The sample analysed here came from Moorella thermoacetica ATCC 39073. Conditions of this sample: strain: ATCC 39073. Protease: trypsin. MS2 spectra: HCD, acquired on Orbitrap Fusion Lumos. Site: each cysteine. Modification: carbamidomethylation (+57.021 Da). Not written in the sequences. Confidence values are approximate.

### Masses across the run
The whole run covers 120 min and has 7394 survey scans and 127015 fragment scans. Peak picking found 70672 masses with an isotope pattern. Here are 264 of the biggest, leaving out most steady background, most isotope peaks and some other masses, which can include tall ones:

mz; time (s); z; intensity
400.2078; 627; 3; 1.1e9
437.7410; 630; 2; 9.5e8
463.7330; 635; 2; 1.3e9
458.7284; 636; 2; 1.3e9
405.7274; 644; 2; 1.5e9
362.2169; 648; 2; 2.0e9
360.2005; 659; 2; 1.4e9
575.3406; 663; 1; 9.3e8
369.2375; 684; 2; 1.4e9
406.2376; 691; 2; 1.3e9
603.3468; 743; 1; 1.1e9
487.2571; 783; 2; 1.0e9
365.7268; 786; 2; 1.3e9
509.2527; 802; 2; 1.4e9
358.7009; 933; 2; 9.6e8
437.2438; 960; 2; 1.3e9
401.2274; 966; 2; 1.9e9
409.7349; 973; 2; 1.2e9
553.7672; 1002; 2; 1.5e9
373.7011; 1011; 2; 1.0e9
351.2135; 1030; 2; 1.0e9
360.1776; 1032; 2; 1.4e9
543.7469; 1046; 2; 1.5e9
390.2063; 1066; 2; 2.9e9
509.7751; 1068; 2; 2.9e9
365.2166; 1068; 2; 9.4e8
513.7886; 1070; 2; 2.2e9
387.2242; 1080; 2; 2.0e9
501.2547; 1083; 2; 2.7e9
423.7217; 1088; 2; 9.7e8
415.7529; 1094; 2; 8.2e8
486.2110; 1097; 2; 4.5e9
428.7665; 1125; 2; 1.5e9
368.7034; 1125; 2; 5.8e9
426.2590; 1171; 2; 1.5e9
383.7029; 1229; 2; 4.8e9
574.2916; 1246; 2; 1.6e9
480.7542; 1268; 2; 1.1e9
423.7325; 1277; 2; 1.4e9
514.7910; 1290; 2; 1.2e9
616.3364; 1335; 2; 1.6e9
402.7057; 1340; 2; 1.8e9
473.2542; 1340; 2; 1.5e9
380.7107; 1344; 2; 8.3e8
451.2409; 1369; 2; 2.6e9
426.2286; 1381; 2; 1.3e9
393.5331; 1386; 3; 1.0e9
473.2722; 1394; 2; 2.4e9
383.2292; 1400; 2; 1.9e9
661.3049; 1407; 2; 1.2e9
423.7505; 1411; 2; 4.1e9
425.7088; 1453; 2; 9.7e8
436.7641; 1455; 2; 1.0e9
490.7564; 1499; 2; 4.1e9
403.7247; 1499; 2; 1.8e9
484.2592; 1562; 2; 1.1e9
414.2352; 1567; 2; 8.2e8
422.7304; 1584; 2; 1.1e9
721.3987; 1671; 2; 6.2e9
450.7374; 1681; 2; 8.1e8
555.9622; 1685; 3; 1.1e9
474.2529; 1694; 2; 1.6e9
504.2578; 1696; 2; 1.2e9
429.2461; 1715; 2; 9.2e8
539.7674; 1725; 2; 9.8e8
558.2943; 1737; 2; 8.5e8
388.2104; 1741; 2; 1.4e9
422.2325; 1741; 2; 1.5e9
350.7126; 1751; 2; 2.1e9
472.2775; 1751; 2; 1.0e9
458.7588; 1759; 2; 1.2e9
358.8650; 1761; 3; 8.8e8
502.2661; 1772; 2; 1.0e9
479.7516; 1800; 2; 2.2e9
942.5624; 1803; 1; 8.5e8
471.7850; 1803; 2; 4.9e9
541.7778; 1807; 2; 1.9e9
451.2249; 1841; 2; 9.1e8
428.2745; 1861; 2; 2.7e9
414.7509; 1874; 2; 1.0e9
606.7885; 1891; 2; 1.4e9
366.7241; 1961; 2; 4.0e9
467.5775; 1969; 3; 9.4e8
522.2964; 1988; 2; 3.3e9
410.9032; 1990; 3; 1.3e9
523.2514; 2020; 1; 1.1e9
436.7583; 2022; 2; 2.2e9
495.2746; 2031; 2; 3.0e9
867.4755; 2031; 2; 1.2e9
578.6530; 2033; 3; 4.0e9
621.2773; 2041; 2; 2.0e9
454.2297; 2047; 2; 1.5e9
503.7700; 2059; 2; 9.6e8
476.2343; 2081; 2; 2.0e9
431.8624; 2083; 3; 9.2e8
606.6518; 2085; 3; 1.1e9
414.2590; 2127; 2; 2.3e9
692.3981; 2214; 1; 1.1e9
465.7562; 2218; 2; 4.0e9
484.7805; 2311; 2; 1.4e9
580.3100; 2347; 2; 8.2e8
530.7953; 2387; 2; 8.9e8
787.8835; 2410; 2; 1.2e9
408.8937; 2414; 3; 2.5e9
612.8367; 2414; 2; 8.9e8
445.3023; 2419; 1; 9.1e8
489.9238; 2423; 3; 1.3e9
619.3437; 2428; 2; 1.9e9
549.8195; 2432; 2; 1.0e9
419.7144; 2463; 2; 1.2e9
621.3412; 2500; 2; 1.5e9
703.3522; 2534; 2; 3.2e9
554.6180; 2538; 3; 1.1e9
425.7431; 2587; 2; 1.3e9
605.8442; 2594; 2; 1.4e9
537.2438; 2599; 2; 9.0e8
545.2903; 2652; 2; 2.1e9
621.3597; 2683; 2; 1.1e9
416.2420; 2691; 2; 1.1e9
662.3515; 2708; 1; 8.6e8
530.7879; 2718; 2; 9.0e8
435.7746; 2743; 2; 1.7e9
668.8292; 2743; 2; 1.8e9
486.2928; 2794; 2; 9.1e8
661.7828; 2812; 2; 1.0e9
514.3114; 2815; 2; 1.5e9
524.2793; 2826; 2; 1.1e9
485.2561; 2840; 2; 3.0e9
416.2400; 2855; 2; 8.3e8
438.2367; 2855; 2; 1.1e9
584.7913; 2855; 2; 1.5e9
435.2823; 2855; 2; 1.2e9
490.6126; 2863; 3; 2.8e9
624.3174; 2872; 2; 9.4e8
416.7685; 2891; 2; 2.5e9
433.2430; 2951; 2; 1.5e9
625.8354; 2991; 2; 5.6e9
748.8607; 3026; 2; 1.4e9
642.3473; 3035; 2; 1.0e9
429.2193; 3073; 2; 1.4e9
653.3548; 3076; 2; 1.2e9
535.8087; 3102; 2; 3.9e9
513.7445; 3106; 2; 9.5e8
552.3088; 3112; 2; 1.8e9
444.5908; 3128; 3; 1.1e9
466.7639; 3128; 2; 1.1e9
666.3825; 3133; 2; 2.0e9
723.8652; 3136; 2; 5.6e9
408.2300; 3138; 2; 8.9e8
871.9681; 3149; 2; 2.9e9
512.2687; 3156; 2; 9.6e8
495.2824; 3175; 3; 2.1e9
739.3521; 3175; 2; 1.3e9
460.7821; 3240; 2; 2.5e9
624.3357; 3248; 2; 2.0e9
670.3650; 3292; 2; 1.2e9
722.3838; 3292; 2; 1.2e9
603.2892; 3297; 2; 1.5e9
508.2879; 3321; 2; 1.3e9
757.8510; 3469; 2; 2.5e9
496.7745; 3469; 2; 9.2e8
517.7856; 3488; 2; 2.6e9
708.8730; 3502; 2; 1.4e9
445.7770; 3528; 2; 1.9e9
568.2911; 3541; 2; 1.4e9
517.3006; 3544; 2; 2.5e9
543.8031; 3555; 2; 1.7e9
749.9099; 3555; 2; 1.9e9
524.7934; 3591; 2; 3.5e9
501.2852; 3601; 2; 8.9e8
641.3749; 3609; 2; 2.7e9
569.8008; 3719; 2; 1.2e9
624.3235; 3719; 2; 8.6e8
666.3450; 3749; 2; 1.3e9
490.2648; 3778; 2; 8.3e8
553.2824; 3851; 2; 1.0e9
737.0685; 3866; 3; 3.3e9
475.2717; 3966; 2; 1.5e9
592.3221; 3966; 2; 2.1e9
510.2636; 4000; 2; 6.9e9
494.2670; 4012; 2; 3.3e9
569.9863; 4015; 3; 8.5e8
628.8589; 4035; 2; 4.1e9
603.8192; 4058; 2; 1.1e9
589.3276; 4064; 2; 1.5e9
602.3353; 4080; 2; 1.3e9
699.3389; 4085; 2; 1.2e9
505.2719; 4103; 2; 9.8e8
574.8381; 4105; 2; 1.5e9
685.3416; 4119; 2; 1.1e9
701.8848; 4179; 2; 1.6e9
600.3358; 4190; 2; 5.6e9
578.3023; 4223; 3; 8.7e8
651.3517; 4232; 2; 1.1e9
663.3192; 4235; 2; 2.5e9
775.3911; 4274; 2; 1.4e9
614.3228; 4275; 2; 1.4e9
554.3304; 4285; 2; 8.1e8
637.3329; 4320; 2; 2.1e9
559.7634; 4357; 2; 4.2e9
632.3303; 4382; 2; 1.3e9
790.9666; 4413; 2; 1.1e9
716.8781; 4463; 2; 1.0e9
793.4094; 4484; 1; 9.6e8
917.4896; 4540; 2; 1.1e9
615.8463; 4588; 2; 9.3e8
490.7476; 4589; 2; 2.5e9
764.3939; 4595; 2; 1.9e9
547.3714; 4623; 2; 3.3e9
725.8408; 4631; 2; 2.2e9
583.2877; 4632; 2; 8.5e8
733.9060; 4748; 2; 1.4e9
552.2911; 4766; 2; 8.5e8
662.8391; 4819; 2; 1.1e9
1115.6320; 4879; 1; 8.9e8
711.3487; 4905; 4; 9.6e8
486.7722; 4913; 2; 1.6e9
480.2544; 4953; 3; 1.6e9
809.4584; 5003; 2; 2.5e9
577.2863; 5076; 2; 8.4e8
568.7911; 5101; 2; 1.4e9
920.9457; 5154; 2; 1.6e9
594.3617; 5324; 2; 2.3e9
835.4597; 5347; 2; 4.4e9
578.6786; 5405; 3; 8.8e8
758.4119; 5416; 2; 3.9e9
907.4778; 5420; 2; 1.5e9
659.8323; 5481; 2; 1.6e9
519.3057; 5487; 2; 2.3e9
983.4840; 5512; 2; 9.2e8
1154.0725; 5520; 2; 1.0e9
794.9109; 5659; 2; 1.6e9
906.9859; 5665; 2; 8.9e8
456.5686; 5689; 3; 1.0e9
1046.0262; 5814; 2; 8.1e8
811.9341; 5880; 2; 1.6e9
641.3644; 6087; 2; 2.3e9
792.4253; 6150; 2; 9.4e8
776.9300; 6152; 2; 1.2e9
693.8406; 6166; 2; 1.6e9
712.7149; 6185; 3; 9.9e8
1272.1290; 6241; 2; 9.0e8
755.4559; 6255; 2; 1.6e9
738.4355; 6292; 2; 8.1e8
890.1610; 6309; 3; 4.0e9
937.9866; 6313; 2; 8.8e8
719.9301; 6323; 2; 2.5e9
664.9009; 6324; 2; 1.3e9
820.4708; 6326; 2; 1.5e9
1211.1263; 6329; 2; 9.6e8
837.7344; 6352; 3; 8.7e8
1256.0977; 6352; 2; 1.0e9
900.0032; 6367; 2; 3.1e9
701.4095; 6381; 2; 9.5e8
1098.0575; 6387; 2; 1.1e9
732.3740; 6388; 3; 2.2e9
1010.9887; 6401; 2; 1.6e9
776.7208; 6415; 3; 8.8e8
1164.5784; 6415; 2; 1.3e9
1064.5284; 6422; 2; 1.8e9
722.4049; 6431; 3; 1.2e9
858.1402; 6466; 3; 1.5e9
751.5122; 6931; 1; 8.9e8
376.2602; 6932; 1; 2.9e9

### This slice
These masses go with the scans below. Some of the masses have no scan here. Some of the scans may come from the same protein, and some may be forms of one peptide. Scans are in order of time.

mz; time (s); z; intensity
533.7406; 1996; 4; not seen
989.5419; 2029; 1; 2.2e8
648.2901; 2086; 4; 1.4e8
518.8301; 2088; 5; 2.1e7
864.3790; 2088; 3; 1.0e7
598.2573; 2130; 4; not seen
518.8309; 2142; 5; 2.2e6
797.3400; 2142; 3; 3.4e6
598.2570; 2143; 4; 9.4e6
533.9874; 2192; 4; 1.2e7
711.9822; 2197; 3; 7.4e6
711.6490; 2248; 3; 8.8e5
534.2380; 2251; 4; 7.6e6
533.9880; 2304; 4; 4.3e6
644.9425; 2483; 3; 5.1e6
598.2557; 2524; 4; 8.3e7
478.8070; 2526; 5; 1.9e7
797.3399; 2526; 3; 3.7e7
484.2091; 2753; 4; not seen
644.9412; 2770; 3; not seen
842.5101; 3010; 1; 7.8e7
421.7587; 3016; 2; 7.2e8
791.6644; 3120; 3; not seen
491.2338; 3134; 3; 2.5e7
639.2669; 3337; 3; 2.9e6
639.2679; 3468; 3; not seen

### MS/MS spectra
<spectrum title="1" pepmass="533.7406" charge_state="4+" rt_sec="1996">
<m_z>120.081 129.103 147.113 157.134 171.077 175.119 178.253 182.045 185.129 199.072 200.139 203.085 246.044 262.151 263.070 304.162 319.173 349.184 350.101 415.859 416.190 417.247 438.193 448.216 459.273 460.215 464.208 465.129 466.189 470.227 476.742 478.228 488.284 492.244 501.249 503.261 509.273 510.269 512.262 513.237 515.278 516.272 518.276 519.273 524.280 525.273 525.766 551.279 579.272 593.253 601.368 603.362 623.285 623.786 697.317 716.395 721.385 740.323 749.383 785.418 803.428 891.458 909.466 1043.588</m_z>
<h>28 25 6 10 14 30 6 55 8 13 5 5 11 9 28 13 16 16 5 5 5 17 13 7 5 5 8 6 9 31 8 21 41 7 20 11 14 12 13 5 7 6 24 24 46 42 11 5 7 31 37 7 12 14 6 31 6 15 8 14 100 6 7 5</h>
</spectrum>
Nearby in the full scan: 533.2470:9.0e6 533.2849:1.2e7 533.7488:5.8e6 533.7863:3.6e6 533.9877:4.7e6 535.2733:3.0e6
Marked peaks: 120.081 imm(F), 175.119 y1, 200.139 b2, 262.151 y2, 349.184 y3, 415.859 b11 3+, 416.190 b11 3+ iso1, 460.215 y4-H2O, 478.228 y4, 593.253 y5, 623.285 b11 2+, 623.786 b11 2+ iso1, 740.323 y6
Ranked matches:
* AKENNIDHAHDFFDESSR	probable
Source protein: Rubrerythrin (Moth_1879, Q2RHB0)
Probable second peptide in the scan: DM(+15.99)SDLAIER, 2+, precursor 533.25. Ions: 263.070 b2, 304.162 y2, 350.101 b3, 417.247 y3, 465.129 b4, 488.284 y4, 601.368 y5, 716.395 y6, 803.428 y7

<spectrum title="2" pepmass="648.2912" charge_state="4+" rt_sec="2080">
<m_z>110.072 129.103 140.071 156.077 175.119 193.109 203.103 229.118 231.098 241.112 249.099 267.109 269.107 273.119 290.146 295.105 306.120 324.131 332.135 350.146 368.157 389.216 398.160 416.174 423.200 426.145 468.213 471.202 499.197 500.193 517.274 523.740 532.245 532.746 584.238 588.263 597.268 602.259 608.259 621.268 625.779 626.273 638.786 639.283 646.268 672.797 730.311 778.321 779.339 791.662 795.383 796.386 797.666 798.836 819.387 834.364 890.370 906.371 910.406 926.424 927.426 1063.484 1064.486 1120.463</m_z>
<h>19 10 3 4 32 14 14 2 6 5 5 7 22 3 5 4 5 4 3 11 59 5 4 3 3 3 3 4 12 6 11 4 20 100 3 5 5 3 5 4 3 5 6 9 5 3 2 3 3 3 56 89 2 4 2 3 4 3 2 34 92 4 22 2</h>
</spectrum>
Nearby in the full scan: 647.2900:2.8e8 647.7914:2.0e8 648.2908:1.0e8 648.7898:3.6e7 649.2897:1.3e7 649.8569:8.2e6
Marked peaks: 110.072 imm(H), 175.119 y1, 468.213 y8 2+, 602.259 y15 3+, 672.797 y11 2+, 730.311 y12 2+, 798.836 y13 2+, 834.364 y14 2+
Ranked matches:
* AKENNIDHAHDFFDESSRDEGR as its M+1 isotope	probable
Source protein: Rubrerythrin (Moth_1879, Q2RHB0)

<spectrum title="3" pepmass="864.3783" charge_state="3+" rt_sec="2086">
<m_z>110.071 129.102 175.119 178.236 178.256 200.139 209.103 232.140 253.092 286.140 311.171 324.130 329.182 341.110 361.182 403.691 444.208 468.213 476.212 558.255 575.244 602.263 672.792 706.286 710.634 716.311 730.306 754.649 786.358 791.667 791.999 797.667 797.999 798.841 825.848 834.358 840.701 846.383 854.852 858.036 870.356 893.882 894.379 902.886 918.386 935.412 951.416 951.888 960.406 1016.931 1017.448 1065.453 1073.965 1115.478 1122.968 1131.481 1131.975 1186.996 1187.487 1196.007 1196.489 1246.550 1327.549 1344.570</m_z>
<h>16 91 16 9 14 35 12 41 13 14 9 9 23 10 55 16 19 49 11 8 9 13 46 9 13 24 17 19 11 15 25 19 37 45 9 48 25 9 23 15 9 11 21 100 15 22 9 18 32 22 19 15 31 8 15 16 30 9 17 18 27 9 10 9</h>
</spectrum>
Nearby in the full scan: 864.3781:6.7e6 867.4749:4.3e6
Marked peaks: 110.071 imm(H), 175.119 y1, 200.139 b2, 209.103 HA internal, 232.140 y2, 253.092 DH internal, 311.171 b3-H2O, 324.130 DHA internal, 329.182 b3, 361.182 y3, 403.691 y7 2+, 444.208 b4, 468.213 y8 2+, 476.212 y4, 558.255 b5, 672.792 y11 2+, 730.306 y12 2+, 754.649 y19 3+, 786.358 b7, 797.667 y20 3+, 797.999 y20 3+ iso1, 798.841 y13 2+, 825.848 y14-NH3 2+, 834.358 y14 2+, 858.036 parent-H2O 3+, 893.882 y15-H2O 2+, 894.379 y15-NH3 2+, 902.886 y15 2+, 918.386 y8-NH3, 935.412 y8, 951.888 y16-NH3 2+, 960.406 y16 2+, 1016.931 y17 2+, 1065.453 y18-NH3 2+, 1073.965 y18 2+, 1115.478 b19 2+, 1122.968 y19-NH3 2+, 1131.481 y19 2+, 1131.975 y19 2+ iso1, 1186.996 y20-H2O 2+, 1187.487 y20-NH3 2+, 1196.007 y20 2+, 1246.550 b11, 1327.549 y11-NH3, 1344.570 y11
Ranked matches:
* AKEN(+0.98)NIDHAHDFFDESSRDEGR as its M+1 isotope	probable
Source protein: Rubrerythrin (Moth_1879, Q2RHB0)

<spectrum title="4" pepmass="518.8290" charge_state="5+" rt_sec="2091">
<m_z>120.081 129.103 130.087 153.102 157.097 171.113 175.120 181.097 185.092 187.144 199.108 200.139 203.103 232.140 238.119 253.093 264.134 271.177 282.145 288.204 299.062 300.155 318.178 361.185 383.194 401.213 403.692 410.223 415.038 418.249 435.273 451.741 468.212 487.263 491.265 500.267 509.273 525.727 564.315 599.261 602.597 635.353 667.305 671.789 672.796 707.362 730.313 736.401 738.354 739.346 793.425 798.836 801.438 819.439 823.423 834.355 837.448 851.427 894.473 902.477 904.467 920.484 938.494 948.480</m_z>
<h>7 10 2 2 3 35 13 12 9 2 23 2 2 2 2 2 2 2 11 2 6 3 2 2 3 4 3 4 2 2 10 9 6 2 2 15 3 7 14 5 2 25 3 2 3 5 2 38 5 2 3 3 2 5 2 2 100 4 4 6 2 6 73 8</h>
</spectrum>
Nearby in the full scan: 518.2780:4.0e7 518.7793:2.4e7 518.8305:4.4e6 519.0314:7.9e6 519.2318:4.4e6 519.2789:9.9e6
Marked peaks: 120.081 imm(F), 175.120 y1, 181.097 y3 2+, 200.139 b2, 232.140 y2, 361.185 y3, 403.692 y7 2+, 468.212 y8 2+, 525.727 y9 2+, 599.261 y10 2+, 672.796 y11 2+, 730.313 y12 2+, 798.836 y13 2+, 834.355 y14 2+
Ranked matches:
* AKEN(+0.98)NIDHAHDFFDESSRDEGR	uncertain
* AKENN(+0.98)IDHAHDFFDESSRDEGR	uncertain
Source protein: Rubrerythrin (Moth_1879, Q2RHB0)

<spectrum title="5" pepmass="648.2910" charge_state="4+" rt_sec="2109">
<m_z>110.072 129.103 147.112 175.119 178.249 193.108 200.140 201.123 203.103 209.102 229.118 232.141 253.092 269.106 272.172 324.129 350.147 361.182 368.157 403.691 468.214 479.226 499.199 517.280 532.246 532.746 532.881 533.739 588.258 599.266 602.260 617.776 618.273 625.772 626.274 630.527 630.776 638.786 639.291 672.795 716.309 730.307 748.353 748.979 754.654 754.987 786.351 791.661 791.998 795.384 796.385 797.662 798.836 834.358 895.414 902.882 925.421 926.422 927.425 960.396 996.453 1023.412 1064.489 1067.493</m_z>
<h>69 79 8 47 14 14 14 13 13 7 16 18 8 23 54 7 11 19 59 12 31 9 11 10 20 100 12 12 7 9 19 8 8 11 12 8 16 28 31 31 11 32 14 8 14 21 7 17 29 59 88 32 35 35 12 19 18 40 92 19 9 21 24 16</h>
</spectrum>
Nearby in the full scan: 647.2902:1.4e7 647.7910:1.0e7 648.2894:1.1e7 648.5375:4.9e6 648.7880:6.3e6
Marked peaks: 110.072 imm(H), 175.119 y1, 200.140 b2, 232.141 y2, 324.129 DHA internal, 361.182 y3, 403.691 y7 2+, 468.214 y8 2+, 599.266 y10 2+, 602.260 y15 3+, 672.795 y11 2+, 716.309 y18 3+, 730.307 y12 2+, 798.836 y13 2+, 834.358 y14 2+, 902.882 y15 2+, 960.396 y16 2+
Ranked matches:
* AKENNIDHAHDFFDESSRDEGR as its M+1 isotope	probable
Source protein: Rubrerythrin (Moth_1879, Q2RHB0)

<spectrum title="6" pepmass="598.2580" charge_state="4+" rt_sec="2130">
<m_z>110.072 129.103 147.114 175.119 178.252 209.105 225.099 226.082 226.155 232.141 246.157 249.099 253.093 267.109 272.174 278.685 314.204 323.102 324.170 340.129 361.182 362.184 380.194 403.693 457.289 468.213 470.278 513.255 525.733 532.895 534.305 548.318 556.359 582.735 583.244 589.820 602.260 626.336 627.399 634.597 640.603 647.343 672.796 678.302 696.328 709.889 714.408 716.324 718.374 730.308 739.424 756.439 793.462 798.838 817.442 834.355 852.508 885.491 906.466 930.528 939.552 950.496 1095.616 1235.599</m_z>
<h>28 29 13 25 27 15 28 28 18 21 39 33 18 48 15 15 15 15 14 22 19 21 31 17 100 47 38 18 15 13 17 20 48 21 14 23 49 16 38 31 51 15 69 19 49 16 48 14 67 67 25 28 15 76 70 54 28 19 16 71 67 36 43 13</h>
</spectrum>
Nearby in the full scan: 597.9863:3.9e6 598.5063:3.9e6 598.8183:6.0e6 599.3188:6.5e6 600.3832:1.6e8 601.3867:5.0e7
Marked peaks: 110.072 imm(H), 175.119 y1, 226.082 b2-H2O, 232.141 y2, 340.129 b3-H2O, 361.182 y3, 403.693 y7 2+, 468.213 y8 2+, 532.895 y13 3+, 602.260 y15 3+, 640.603 y16 3+, 672.796 y11 2+, 678.302 y17 3+, 730.308 y12 2+, 798.838 y13 2+, 834.355 y14 2+
Ranked matches:
* ENNIDHAHDFFDESSRDEGR	secure
Source protein: Rubrerythrin (Moth_1879, Q2RHB0)
Probable second peptide in the scan: GSDISHVPLEEAVGKPR, 3+, precursor 597.65. Ions: 272.174 y2, 457.289 y4, 556.359 y5, 627.399 y6, 696.328 b7, 756.439 y7, 906.466 b9, 1095.616 y10, 1235.599 b12

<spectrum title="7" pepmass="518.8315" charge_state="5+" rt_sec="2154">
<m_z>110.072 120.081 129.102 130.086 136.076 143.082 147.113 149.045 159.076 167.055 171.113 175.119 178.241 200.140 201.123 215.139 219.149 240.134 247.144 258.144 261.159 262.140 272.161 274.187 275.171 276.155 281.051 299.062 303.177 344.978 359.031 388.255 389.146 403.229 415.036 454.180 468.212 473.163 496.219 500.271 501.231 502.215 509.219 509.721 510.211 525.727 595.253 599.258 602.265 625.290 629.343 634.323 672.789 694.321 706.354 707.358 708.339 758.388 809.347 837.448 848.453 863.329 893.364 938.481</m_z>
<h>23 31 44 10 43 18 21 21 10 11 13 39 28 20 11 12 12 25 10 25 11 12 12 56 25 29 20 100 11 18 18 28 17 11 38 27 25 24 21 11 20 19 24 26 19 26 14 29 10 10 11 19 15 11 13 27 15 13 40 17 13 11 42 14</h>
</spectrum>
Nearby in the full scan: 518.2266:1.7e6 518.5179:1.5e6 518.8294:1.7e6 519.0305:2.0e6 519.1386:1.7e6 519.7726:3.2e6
Marked peaks: 110.072 imm(H), 120.081 imm(F), 175.119 y1, 200.140 b2, 468.212 y8 2+, 525.727 y9 2+, 599.258 y10 2+, 602.265 y15 3+, 672.789 y11 2+
Ranked matches:
* AKEN(+0.98)NIDHAHDFFDESSRDEGR	outside chance
* AKENN(+0.98)IDHAHDFFDESSRDEGR	outside chance
* AKENNIDHAHDFFDESSRDEGR as its M+1 isotope	outside chance
Deamidation and a 13C precursor both add about 1 Da.
Source protein: Rubrerythrin (Moth_1879, Q2RHB0)

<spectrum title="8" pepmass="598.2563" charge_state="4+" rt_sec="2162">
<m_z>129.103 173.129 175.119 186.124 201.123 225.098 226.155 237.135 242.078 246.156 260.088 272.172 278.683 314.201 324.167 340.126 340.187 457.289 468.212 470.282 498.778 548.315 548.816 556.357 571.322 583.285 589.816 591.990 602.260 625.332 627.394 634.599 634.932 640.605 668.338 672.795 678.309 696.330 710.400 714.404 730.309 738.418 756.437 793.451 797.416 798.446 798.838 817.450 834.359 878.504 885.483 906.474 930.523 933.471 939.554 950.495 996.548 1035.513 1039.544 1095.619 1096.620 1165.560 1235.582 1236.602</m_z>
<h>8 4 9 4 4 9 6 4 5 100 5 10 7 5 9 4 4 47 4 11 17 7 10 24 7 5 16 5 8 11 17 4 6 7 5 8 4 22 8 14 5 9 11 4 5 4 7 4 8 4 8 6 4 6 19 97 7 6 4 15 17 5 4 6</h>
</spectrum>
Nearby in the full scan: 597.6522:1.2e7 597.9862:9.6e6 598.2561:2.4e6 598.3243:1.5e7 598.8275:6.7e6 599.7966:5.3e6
The same precursor as scan 6. Shared peaks include that scan's y1, y8 2+, y11 2+, y12 2+, y13 2+, y14 2+, y15 3+ and y16 3+.
Marked peaks: 175.119 y1, 340.126 b3-H2O, 468.212 y8 2+, 602.260 y15 3+, 640.605 y16 3+, 672.795 y11 2+, 730.309 y12 2+, 798.838 y13 2+, 834.359 y14 2+
Ranked matches:
* ENNIDHAHDFFDESSRDEGR	probable
Source protein: Rubrerythrin (Moth_1879, Q2RHB0)
Probable second peptide in the scan: GSDISHVPLEEAVGKPR, 3+, precursor 597.65. Ions: 260.088 b3, 272.172 y2, 457.289 y4, 556.357 y5, 627.394 y6, 696.330 b7, 756.437 y7, 885.483 y8, 906.474 b9, 1035.513 b10, 1095.619 y10

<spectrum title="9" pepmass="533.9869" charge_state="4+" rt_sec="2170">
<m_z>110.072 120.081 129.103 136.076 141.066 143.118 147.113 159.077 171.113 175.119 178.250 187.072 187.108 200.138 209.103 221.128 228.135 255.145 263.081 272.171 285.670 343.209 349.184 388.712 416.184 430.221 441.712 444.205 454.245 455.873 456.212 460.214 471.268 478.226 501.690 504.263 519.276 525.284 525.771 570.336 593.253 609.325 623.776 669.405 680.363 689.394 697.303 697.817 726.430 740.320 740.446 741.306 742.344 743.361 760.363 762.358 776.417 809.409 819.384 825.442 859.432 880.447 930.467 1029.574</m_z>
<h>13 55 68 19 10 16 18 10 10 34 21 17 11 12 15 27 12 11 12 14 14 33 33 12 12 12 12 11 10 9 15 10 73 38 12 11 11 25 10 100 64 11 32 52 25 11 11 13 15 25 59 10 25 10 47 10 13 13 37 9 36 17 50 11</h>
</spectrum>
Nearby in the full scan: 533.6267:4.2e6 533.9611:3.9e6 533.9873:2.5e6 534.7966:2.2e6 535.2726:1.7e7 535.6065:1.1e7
Against scan 1, this peptide measures about 0.99 Da heavier. Recurring here: that scan's b2, y1, y3, y4, y5 and y6. Shifted by that mass, divided by the ion's charge: that scan's b11 2+ to 623.776, b11 3+ to 416.184.
Marked peaks: 110.072 imm(H), 120.081 imm(F), 175.119 y1, 200.138 b2, 349.184 y3, 416.184 b11 3+, 444.205 b4, 460.214 y4-H2O, 478.226 y4, 593.253 y5, 623.776 b11 2+, 697.303 b12 2+, 740.320 y6
Ranked matches:
* AKEN(+0.98)NIDHAHDFFDESSR	favoured
* AKENN(+0.98)IDHAHDFFDESSR	outside chance
The doubt is over which residue is modified.
Source protein: Rubrerythrin (Moth_1879, Q2RHB0)

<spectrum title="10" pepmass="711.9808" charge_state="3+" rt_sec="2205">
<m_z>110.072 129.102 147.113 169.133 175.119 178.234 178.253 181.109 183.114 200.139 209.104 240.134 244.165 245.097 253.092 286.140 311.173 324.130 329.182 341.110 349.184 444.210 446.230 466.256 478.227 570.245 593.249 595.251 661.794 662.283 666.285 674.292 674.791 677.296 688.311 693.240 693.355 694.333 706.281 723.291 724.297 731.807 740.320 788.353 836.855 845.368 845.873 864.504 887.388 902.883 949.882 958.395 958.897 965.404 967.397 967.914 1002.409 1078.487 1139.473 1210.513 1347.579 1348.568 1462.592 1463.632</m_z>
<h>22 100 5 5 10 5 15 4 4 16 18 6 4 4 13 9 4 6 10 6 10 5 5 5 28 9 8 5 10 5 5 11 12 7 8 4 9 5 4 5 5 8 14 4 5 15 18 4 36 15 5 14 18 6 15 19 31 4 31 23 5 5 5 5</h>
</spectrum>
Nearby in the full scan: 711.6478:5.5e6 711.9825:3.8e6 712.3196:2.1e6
Marked peaks: 110.072 imm(H), 175.119 y1, 181.109 HA-CO internal, 183.114 b2-NH3, 200.139 b2, 209.104 HA internal, 253.092 DH internal, 311.173 b3-H2O, 324.130 DHA internal, 329.182 b3, 349.184 y3, 444.210 b4, 478.227 y4, 570.245 y9 2+, 593.249 y5, 674.292 y11 2+, 674.791 y11 2+ iso1, 688.311 b12-H2O 2+, 723.291 y6-NH3, 724.297 y6-NH3 iso1, 731.807 y12 2+, 740.320 y6, 788.353 y13 2+, 836.855 y14-NH3 2+, 845.368 y14 2+, 845.873 y14 2+ iso1, 887.388 y7, 902.883 y15 2+, 958.395 y16-H2O 2+, 958.897 y16-NH3 2+, 967.397 y16 2+, 1002.409 y8, 1139.473 y9, 1210.513 y10, 1347.579 y11, 1462.592 y12
Ranked matches:
* AKEN(+0.98)NIDHAHDFFDESSR as its M+1 isotope	probable
Source protein: Rubrerythrin (Moth_1879, Q2RHB0)

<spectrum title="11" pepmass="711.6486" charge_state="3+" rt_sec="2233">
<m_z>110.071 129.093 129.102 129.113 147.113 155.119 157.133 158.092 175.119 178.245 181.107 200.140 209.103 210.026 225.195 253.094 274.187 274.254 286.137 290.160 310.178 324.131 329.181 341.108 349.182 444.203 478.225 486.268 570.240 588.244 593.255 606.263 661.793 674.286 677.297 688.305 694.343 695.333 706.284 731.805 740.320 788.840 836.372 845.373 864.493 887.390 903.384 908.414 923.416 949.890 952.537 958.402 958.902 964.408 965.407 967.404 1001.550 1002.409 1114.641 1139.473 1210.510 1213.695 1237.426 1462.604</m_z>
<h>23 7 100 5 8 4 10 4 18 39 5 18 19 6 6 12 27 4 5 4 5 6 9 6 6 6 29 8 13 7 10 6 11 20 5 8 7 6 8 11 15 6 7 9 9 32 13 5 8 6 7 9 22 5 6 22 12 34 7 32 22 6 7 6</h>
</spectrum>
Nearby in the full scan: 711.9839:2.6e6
Compared with scan 1, the neutral mass is about 0.99 Da heavier. The peaks in common include that scan's b2, y1, y3, y4, y5 and y6.
Marked peaks: 110.071 imm(H), 129.113 imm(R), 158.092 y1-NH3, 175.119 y1, 181.107 HA-CO internal, 200.140 b2, 209.103 HA internal, 253.094 DH internal, 324.131 DHA internal, 329.181 b3, 349.182 y3, 444.203 b4, 478.225 y4, 570.240 y9 2+, 593.255 y5, 674.286 y11 2+, 688.305 b12-H2O 2+, 731.805 y12 2+, 740.320 y6, 836.372 y14-H2O 2+, 845.373 y14 2+, 887.390 y7, 923.416 b8, 958.402 y16-H2O 2+, 958.902 y16-NH3 2+, 967.404 y16 2+, 1002.409 y8, 1139.473 y9, 1210.510 y10, 1462.604 y12
Ranked matches:
* AKEN(+0.98)NIDHAHDFFDESSR	probable
Source protein: Rubrerythrin (Moth_1879, Q2RHB0)

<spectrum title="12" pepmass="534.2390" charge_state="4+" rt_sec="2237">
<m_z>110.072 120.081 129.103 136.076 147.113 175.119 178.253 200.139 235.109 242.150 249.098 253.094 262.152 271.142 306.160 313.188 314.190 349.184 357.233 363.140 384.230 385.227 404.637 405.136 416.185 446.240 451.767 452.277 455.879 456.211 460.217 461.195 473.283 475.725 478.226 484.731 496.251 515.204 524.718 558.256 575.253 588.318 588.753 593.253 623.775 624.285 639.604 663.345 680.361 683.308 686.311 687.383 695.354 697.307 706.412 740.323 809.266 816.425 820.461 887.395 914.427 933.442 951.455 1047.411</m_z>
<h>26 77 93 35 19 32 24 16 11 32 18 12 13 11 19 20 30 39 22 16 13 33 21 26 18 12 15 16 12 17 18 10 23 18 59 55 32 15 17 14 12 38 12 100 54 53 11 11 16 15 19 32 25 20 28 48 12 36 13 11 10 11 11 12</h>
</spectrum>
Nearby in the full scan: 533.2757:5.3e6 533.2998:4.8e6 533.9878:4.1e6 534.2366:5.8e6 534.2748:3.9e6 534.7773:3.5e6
Marked peaks: 110.072 imm(H), 120.081 imm(F), 175.119 y1, 200.139 b2, 262.152 y2, 349.184 y3, 416.185 b11 3+, 460.217 y4-H2O, 461.195 y4-NH3, 478.226 y4, 558.256 b5, 593.253 y5, 623.775 b11 2+, 697.307 b12 2+, 740.323 y6, 887.395 y7
Ranked matches:
* AKENN(+0.98)IDHAHDFFDESSR as its M+1 isotope	uncertain
* AKEN(+0.98)NIDHAHDFFDESSR as its M+1 isotope	uncertain
Source protein: Rubrerythrin (Moth_1879, Q2RHB0)

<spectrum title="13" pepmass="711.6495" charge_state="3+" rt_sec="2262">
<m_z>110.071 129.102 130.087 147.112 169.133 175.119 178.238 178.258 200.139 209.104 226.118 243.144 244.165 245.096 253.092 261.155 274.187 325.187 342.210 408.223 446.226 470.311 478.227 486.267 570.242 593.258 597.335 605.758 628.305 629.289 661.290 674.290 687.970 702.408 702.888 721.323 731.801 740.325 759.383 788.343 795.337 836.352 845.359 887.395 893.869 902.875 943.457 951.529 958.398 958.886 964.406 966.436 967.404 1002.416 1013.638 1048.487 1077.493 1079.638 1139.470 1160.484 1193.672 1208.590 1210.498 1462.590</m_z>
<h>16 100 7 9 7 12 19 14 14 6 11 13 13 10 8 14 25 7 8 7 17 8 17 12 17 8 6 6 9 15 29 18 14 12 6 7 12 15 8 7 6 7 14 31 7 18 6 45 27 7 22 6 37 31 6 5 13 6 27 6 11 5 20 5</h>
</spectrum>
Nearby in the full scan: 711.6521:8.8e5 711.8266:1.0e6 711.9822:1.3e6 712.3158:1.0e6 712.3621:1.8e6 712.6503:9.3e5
Same precursor as scan 11 and at about the same time. Shared peaks include scan 11's y9, y9 2+, y10, y11 2+, y12, y12 2+, y14 2+ and y16 2+.
Marked peaks: 110.071 imm(H), 175.119 y1, 200.139 b2, 209.104 HA internal, 253.092 DH internal, 478.227 y4, 570.242 y9 2+, 593.258 y5, 605.758 y10 2+, 674.290 y11 2+, 687.970 y17 3+, 731.801 y12 2+, 740.325 y6, 788.343 y13 2+, 836.352 y14-H2O 2+, 845.359 y14 2+, 887.395 y7, 893.869 y15-H2O 2+, 902.875 y15 2+, 958.398 y16-H2O 2+, 958.886 y16-NH3 2+, 967.404 y16 2+, 1002.416 y8, 1139.470 y9, 1210.498 y10, 1462.590 y12
Ranked matches:
* AKEN(+0.98)NIDHAHDFFDESSR	probable
* AKENN(+0.98)IDHAHDFFDESSR	outside chance
The doubt is over which residue is modified.
Source protein: Rubrerythrin (Moth_1879, Q2RHB0)

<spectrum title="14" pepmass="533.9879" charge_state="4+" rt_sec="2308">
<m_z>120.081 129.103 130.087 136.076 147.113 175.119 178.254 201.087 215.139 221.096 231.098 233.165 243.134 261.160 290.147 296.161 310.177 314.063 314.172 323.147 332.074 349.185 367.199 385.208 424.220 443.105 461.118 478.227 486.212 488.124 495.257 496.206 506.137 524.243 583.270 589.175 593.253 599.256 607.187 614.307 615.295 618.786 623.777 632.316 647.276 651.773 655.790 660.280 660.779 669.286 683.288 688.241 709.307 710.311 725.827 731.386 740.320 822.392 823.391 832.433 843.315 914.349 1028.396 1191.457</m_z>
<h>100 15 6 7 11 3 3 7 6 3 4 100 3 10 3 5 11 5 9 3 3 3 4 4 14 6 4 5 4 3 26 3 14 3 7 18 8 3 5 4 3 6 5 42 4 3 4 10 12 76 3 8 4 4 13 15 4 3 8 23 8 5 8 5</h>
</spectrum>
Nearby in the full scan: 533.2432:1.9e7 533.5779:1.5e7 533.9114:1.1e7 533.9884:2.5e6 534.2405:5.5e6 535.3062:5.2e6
Marked peaks: 120.081 imm(F), 175.119 y1, 349.185 y3, 478.227 y4, 593.253 y5, 623.777 b11 2+, 740.320 y6
Ranked matches:
* AKEN(+0.98)NIDHAHDFFDESSR	uncertain
* AKENN(+0.98)IDHAHDFFDESSR	outside chance
The doubt is over which residue is modified.
Source protein: Rubrerythrin (Moth_1879, Q2RHB0), if the peptide is right

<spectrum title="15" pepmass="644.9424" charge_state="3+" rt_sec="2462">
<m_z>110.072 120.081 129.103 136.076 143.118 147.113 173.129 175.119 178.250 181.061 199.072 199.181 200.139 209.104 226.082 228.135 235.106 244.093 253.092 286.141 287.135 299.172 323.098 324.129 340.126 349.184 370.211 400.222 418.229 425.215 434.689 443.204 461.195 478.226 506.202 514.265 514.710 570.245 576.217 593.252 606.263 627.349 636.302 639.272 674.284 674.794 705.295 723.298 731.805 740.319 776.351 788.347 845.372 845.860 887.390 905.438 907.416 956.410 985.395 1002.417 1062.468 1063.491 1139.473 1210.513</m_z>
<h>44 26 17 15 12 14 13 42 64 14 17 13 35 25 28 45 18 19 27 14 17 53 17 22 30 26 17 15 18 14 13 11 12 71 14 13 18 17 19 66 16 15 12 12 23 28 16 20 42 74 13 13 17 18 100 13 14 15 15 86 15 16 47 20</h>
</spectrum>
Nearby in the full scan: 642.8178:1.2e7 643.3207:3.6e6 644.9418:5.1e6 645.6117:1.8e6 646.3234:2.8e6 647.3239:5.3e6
Relative to scan 1, the neutral mass is about 199.13 Da lighter. Shared peaks include that scan's y1, y3, y4, y5 and y6.
Marked peaks: 110.072 imm(H), 120.081 imm(F), 175.119 y1, 200.139 NI-CO internal, 209.104 HA internal, 226.082 b2-H2O, 228.135 NI internal, 244.093 b2, 253.092 DH internal, 324.129 DHA internal, 340.126 b3-H2O, 349.184 y3, 461.195 y4-NH3, 478.226 y4, 514.710 b9-H2O 2+, 570.245 y9 2+, 593.252 y5, 639.272 parent-NH3 3+, 674.284 y11 2+, 705.295 b6-H2O, 723.298 b6, 731.805 y12 2+, 740.319 y6, 788.347 y13 2+, 845.372 y14 2+, 887.390 y7, 985.395 y8-NH3, 1002.417 y8, 1139.473 y9, 1210.513 y10
Ranked matches:
* ENNIDHAHDFFDESSR	secure
Source protein: Rubrerythrin (Moth_1879, Q2RHB0)

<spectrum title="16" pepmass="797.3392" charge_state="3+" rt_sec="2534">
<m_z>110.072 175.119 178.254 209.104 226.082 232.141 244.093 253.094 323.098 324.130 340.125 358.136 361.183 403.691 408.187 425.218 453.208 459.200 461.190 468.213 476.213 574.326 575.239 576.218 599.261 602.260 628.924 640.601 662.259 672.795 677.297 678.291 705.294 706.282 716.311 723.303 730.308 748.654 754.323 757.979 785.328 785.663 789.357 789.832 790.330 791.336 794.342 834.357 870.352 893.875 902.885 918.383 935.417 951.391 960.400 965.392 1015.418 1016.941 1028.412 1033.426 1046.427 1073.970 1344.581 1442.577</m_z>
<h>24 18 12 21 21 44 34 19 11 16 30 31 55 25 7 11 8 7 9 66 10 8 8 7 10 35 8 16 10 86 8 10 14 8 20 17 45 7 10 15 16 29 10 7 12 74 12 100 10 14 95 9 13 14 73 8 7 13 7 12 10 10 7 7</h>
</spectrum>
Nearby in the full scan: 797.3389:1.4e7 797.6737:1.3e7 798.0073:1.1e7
Same neutral mass as scan 8, at another charge, but 6 min later. Shared peaks include that scan's y1, y8 2+, y11 2+, y12 2+ and y14 2+.
Marked peaks: 110.072 imm(H), 175.119 y1, 209.104 HA internal, 226.082 b2-H2O, 232.141 y2, 244.093 b2, 253.094 DH internal, 324.130 DHA internal, 340.125 b3-H2O, 358.136 b3, 361.183 y3, 403.691 y7 2+, 453.208 b4-H2O, 461.190 DHAH internal, 468.213 y8 2+, 476.213 y4, 599.261 y10 2+, 672.795 y11 2+, 705.294 b6-H2O, 706.282 b6-NH3, 716.311 y18 3+, 723.303 b6, 730.308 y12 2+, 754.323 y19 3+, 789.832 y13-H2O 2+, 790.330 y13-NH3 2+, 791.336 parent-H2O 3+, 794.342 b7, 834.357 y14 2+, 893.875 y15-H2O 2+, 902.885 y15 2+, 918.383 y8-NH3, 935.417 y8, 951.391 y16-H2O 2+, 960.400 y16 2+, 1015.418 b17 2+, 1016.941 y17 2+, 1028.412 b9-H2O, 1033.426 y9-NH3, 1046.427 b9, 1073.970 y18 2+, 1344.581 y11, 1442.577 y12-NH3
Ranked matches:
* ENNIDHAHDFFDESSRDEGR	secure
Source protein: Rubrerythrin (Moth_1879, Q2RHB0)

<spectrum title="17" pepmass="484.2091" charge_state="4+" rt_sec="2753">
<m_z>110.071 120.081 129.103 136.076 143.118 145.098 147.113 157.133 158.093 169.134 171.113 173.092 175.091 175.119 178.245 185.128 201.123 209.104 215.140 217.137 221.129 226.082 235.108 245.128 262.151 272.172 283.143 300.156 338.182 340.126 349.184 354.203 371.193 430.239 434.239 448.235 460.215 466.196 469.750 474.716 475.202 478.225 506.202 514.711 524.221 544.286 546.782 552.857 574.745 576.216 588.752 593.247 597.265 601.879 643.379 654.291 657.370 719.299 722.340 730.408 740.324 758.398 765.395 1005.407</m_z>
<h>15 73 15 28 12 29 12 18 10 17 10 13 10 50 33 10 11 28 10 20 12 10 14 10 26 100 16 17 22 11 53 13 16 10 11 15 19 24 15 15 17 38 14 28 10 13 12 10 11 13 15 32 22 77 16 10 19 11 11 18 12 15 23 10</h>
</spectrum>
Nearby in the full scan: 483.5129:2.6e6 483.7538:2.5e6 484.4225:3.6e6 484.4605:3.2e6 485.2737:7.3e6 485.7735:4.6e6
Marked peaks: 110.071 imm(H), 120.081 imm(F), 158.093 y1-NH3, 175.119 y1, 226.082 b2-H2O, 245.128 y2-NH3, 262.151 y2, 340.126 b3-H2O, 349.184 y3, 460.215 y4-H2O, 478.225 y4, 514.711 b9-H2O 2+, 593.247 y5, 719.299 b12-H2O 2+, 740.324 y6
Ranked matches:
* ENNIDHAHDFFDESSR as its M+1 isotope	probable
Source protein: Rubrerythrin (Moth_1879, Q2RHB0)

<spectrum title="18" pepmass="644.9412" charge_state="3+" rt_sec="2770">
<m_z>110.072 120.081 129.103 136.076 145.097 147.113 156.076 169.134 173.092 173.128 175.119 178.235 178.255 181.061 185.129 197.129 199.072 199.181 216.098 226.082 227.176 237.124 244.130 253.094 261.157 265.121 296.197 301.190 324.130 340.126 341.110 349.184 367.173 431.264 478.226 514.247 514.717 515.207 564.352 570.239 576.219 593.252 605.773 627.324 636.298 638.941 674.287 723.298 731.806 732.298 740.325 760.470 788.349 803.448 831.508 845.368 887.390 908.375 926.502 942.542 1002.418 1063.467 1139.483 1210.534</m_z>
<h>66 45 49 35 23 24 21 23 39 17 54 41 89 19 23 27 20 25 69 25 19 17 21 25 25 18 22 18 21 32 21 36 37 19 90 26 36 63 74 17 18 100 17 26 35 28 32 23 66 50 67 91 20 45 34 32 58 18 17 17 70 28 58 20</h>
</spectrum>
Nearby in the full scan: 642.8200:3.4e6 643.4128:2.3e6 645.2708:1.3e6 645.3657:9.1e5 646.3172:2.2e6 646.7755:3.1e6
The same precursor as scan 15, but 5 min later. The peaks in common include that scan's y8, y9, y9 2+, y10, y11 2+, y12 2+, y13 2+ and y14 2+.
Marked peaks: 110.072 imm(H), 120.081 imm(F), 175.119 y1, 216.098 a2, 226.082 b2-H2O, 253.094 DH internal, 324.130 DHA internal, 340.126 b3-H2O, 341.110 b3-NH3, 349.184 y3, 478.226 y4, 514.717 b9-H2O 2+, 515.207 b9-NH3 2+, 570.239 y9 2+, 576.219 y5-NH3, 593.252 y5, 638.941 parent-H2O 3+, 674.287 y11 2+, 723.298 b6, 731.806 y12 2+, 740.325 y6, 788.349 y13 2+, 845.368 y14 2+, 887.390 y7, 1002.418 y8, 1139.483 y9, 1210.534 y10
Ranked matches:
* ENNIDHAHDFFDESSR	secure
Source protein: Rubrerythrin (Moth_1879, Q2RHB0)

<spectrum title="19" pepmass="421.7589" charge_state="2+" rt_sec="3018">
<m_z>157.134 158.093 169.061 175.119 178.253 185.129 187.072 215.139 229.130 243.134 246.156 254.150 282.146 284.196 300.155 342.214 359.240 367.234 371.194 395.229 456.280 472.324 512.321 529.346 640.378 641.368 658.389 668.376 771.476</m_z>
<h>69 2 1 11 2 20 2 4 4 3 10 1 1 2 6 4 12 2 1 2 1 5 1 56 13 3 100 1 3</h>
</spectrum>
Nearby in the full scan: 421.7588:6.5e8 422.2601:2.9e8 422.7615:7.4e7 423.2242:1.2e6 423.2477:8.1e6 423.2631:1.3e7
Marked peaks: 157.134 a2, 158.093 y1-NH3, 169.061 EG-H2O internal, 175.119 y1, 185.129 b2, 187.072 EG internal, 215.139 LE-CO internal, 229.130 y2-NH3, 243.134 LE internal, 246.156 y2, 282.146 LEG-H2O internal, 284.196 GLL internal, 300.155 LEG internal, 342.214 y3-NH3, 359.240 y3, 371.194 b4, 472.324 y4, 512.321 y5-NH3, 529.346 y5, 640.378 y6-H2O, 641.368 y6-NH3, 658.389 y6, 771.476 y7
Ranked matches:
* ALEGLLAR	secure
Source protein: Rubrerythrin (Moth_1879, Q2RHB0)

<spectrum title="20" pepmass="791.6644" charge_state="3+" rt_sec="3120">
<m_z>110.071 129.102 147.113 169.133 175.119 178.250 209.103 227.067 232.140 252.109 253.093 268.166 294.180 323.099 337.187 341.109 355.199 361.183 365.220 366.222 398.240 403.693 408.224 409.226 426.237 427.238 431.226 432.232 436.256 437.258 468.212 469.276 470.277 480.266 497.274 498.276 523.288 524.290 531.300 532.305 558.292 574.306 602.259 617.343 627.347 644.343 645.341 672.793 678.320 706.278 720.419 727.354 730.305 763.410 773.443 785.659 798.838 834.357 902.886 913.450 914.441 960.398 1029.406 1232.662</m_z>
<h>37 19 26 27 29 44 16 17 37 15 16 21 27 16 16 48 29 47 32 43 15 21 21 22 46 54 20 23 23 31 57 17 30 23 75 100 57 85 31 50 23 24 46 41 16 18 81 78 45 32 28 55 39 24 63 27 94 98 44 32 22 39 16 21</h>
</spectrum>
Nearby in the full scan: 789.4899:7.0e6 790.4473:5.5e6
Marked peaks: 110.071 imm(H), 175.119 y1, 227.067 b2, 232.140 y2, 323.099 b3-H2O, 341.109 b3, 361.183 y3, 403.693 y7 2+, 468.212 y8 2+, 672.793 y11 2+, 706.278 b6, 730.305 y12 2+, 785.659 parent-H2O 3+, 798.838 y13 2+, 834.357 y14 2+, 902.886 y15 2+, 960.398 y16 2+, 1029.406 b9
Ranked matches:
* EN(-17.03)NIDHAHDFFDESSRDEGR	uncertain
* ENN(-17.03)IDHAHDFFDESSRDEGR	outside chance
The doubt is over which residue is modified.
Source protein: Rubrerythrin (Moth_1879, Q2RHB0), if the peptide is right

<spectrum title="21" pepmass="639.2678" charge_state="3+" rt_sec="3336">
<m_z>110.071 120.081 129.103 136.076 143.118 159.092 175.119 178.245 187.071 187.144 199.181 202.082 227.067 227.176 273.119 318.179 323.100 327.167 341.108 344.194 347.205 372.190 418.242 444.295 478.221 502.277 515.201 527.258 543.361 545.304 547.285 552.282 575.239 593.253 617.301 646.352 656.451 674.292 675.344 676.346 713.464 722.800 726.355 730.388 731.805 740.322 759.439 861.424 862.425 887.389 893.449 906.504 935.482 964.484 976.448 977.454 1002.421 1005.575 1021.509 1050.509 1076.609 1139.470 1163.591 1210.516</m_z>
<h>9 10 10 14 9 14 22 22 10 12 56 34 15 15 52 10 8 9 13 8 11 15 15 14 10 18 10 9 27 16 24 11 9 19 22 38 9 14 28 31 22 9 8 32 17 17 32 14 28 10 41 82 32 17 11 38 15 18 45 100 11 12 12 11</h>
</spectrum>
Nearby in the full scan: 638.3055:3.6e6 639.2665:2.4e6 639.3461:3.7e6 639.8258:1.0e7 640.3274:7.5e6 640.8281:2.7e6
Compared with scan 18, this peptide measures about 17.02 Da lighter. Recurring here: scan 18's y5, y6, y7, y8, y9, y10, y11 2+ and y12 2+.
Marked peaks: 110.071 imm(H), 120.081 imm(F), 175.119 y1, 227.067 b2, 323.100 b3-H2O, 341.108 b3, 478.221 y4, 515.201 b9 2+, 575.239 y5-H2O, 593.253 y5, 674.292 y11 2+, 722.800 y12-H2O 2+, 731.805 y12 2+, 740.322 y6, 887.389 y7, 1002.421 y8, 1139.470 y9, 1210.516 y10
Ranked matches:
* EN(-17.03)NIDHAHDFFDESSR	uncertain
* ENN(-17.03)IDHAHDFFDESSR	outside chance
The doubt is over which residue is modified.
Source protein: Rubrerythrin (Moth_1879, Q2RHB0), if the peptide is right

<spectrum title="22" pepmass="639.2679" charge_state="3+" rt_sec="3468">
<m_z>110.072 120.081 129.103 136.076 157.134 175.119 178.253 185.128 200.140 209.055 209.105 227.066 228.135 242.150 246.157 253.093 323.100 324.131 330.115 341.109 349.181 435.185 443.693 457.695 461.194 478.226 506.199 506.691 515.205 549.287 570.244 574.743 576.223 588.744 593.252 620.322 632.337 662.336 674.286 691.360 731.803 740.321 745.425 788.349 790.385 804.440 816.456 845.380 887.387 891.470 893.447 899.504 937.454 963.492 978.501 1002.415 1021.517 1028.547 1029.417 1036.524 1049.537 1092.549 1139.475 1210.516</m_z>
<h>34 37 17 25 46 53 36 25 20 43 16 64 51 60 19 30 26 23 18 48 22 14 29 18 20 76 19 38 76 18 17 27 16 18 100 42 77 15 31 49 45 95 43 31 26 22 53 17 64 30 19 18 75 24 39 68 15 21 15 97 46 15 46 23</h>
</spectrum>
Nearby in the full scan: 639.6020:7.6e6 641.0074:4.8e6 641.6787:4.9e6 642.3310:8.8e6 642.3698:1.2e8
Against scan 18, this peptide measures about 17.02 Da lighter. The peaks in common include that scan's y8, y9, y9 2+, y10, y11 2+, y12 2+, y13 2+ and y14 2+.
Marked peaks: 110.072 imm(H), 120.081 imm(F), 175.119 y1, 200.140 NI-CO internal, 209.055 b2-H2O, 209.105 HA internal, 227.066 b2, 228.135 NI internal, 253.093 DH internal, 323.100 b3-H2O, 324.131 DHA internal, 341.109 b3, 349.181 y3, 457.695 b8 2+, 461.194 y4-NH3, 478.226 y4, 506.199 b9-H2O 2+, 506.691 b9-NH3 2+, 515.205 b9 2+, 570.244 y9 2+, 576.223 y5-NH3, 588.744 b10 2+, 593.252 y5, 674.286 y11 2+, 731.803 y12 2+, 740.321 y6, 788.349 y13 2+, 845.380 y14 2+, 887.387 y7, 1002.415 y8, 1029.417 b9, 1139.475 y9, 1210.516 y10
Ranked matches:
* EN(-17.03)NIDHAHDFFDESSR	favoured
Source protein: Rubrerythrin (Moth_1879, Q2RHB0), if the peptide is right

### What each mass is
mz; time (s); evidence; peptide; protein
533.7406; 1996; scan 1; AKENNIDHAHDFFDESSR; Rubrerythrin (Q2RHB0)
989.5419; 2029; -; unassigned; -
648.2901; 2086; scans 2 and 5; AKENNIDHAHDFFDESSRDEGR as its M+1 isotope; Rubrerythrin (Q2RHB0)
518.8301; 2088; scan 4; AKEN(+0.98)NIDHAHDFFDESSRDEGR (uncertain); Rubrerythrin (Q2RHB0)
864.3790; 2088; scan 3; AKEN(+0.98)NIDHAHDFFDESSRDEGR as its M+1 isotope; Rubrerythrin (Q2RHB0)
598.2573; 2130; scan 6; ENNIDHAHDFFDESSRDEGR; Rubrerythrin (Q2RHB0)
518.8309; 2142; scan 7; AKEN(+0.98)NIDHAHDFFDESSRDEGR (uncertain); Rubrerythrin (Q2RHB0)
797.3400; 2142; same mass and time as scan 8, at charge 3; ENNIDHAHDFFDESSRDEGR; Rubrerythrin (Q2RHB0)
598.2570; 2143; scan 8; ENNIDHAHDFFDESSRDEGR; Rubrerythrin (Q2RHB0)
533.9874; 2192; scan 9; AKEN(+0.98)NIDHAHDFFDESSR (site uncertain); Rubrerythrin (Q2RHB0)
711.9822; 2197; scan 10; AKEN(+0.98)NIDHAHDFFDESSR as its M+1 isotope; Rubrerythrin (Q2RHB0)
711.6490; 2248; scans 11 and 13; AKEN(+0.98)NIDHAHDFFDESSR; Rubrerythrin (Q2RHB0)
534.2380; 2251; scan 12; AKENN(+0.98)IDHAHDFFDESSR as its M+1 isotope (uncertain); Rubrerythrin (Q2RHB0)
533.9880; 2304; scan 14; AKEN(+0.98)NIDHAHDFFDESSR (only a guess); Rubrerythrin (Q2RHB0), if the peptide is right
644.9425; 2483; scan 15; ENNIDHAHDFFDESSR; Rubrerythrin (Q2RHB0)
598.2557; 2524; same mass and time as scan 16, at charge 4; ENNIDHAHDFFDESSRDEGR; Rubrerythrin (Q2RHB0)
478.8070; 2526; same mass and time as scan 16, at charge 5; ENNIDHAHDFFDESSRDEGR; Rubrerythrin (Q2RHB0)
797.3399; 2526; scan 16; ENNIDHAHDFFDESSRDEGR; Rubrerythrin (Q2RHB0)
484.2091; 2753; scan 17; ENNIDHAHDFFDESSR as its M+1 isotope; Rubrerythrin (Q2RHB0)
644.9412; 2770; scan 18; ENNIDHAHDFFDESSR; Rubrerythrin (Q2RHB0)
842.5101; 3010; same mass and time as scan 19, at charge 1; ALEGLLAR; Rubrerythrin (Q2RHB0)
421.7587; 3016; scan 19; ALEGLLAR; Rubrerythrin (Q2RHB0)
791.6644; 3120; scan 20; EN(-17.03)NIDHAHDFFDESSRDEGR (only a guess); Rubrerythrin (Q2RHB0), if the peptide is right
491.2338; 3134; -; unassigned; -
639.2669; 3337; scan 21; EN(-17.03)NIDHAHDFFDESSR (uncertain); Rubrerythrin (Q2RHB0), if the peptide is right
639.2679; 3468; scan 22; EN(-17.03)NIDHAHDFFDESSR (uncertain); Rubrerythrin (Q2RHB0), if the peptide is right

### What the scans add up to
- Scans 1, 2, 3, 4, 5, 6, 7, 8, 9, 10, 11, 12, 13, 15, 16, 17, 18 and 19: 5 peptides of Rubrerythrin (Moth_1879, Q2RHB0). These scans cover residues 105-126 and 130-137 of its 140 residues. Scans 14, 20, 21 and 22 may belong here too.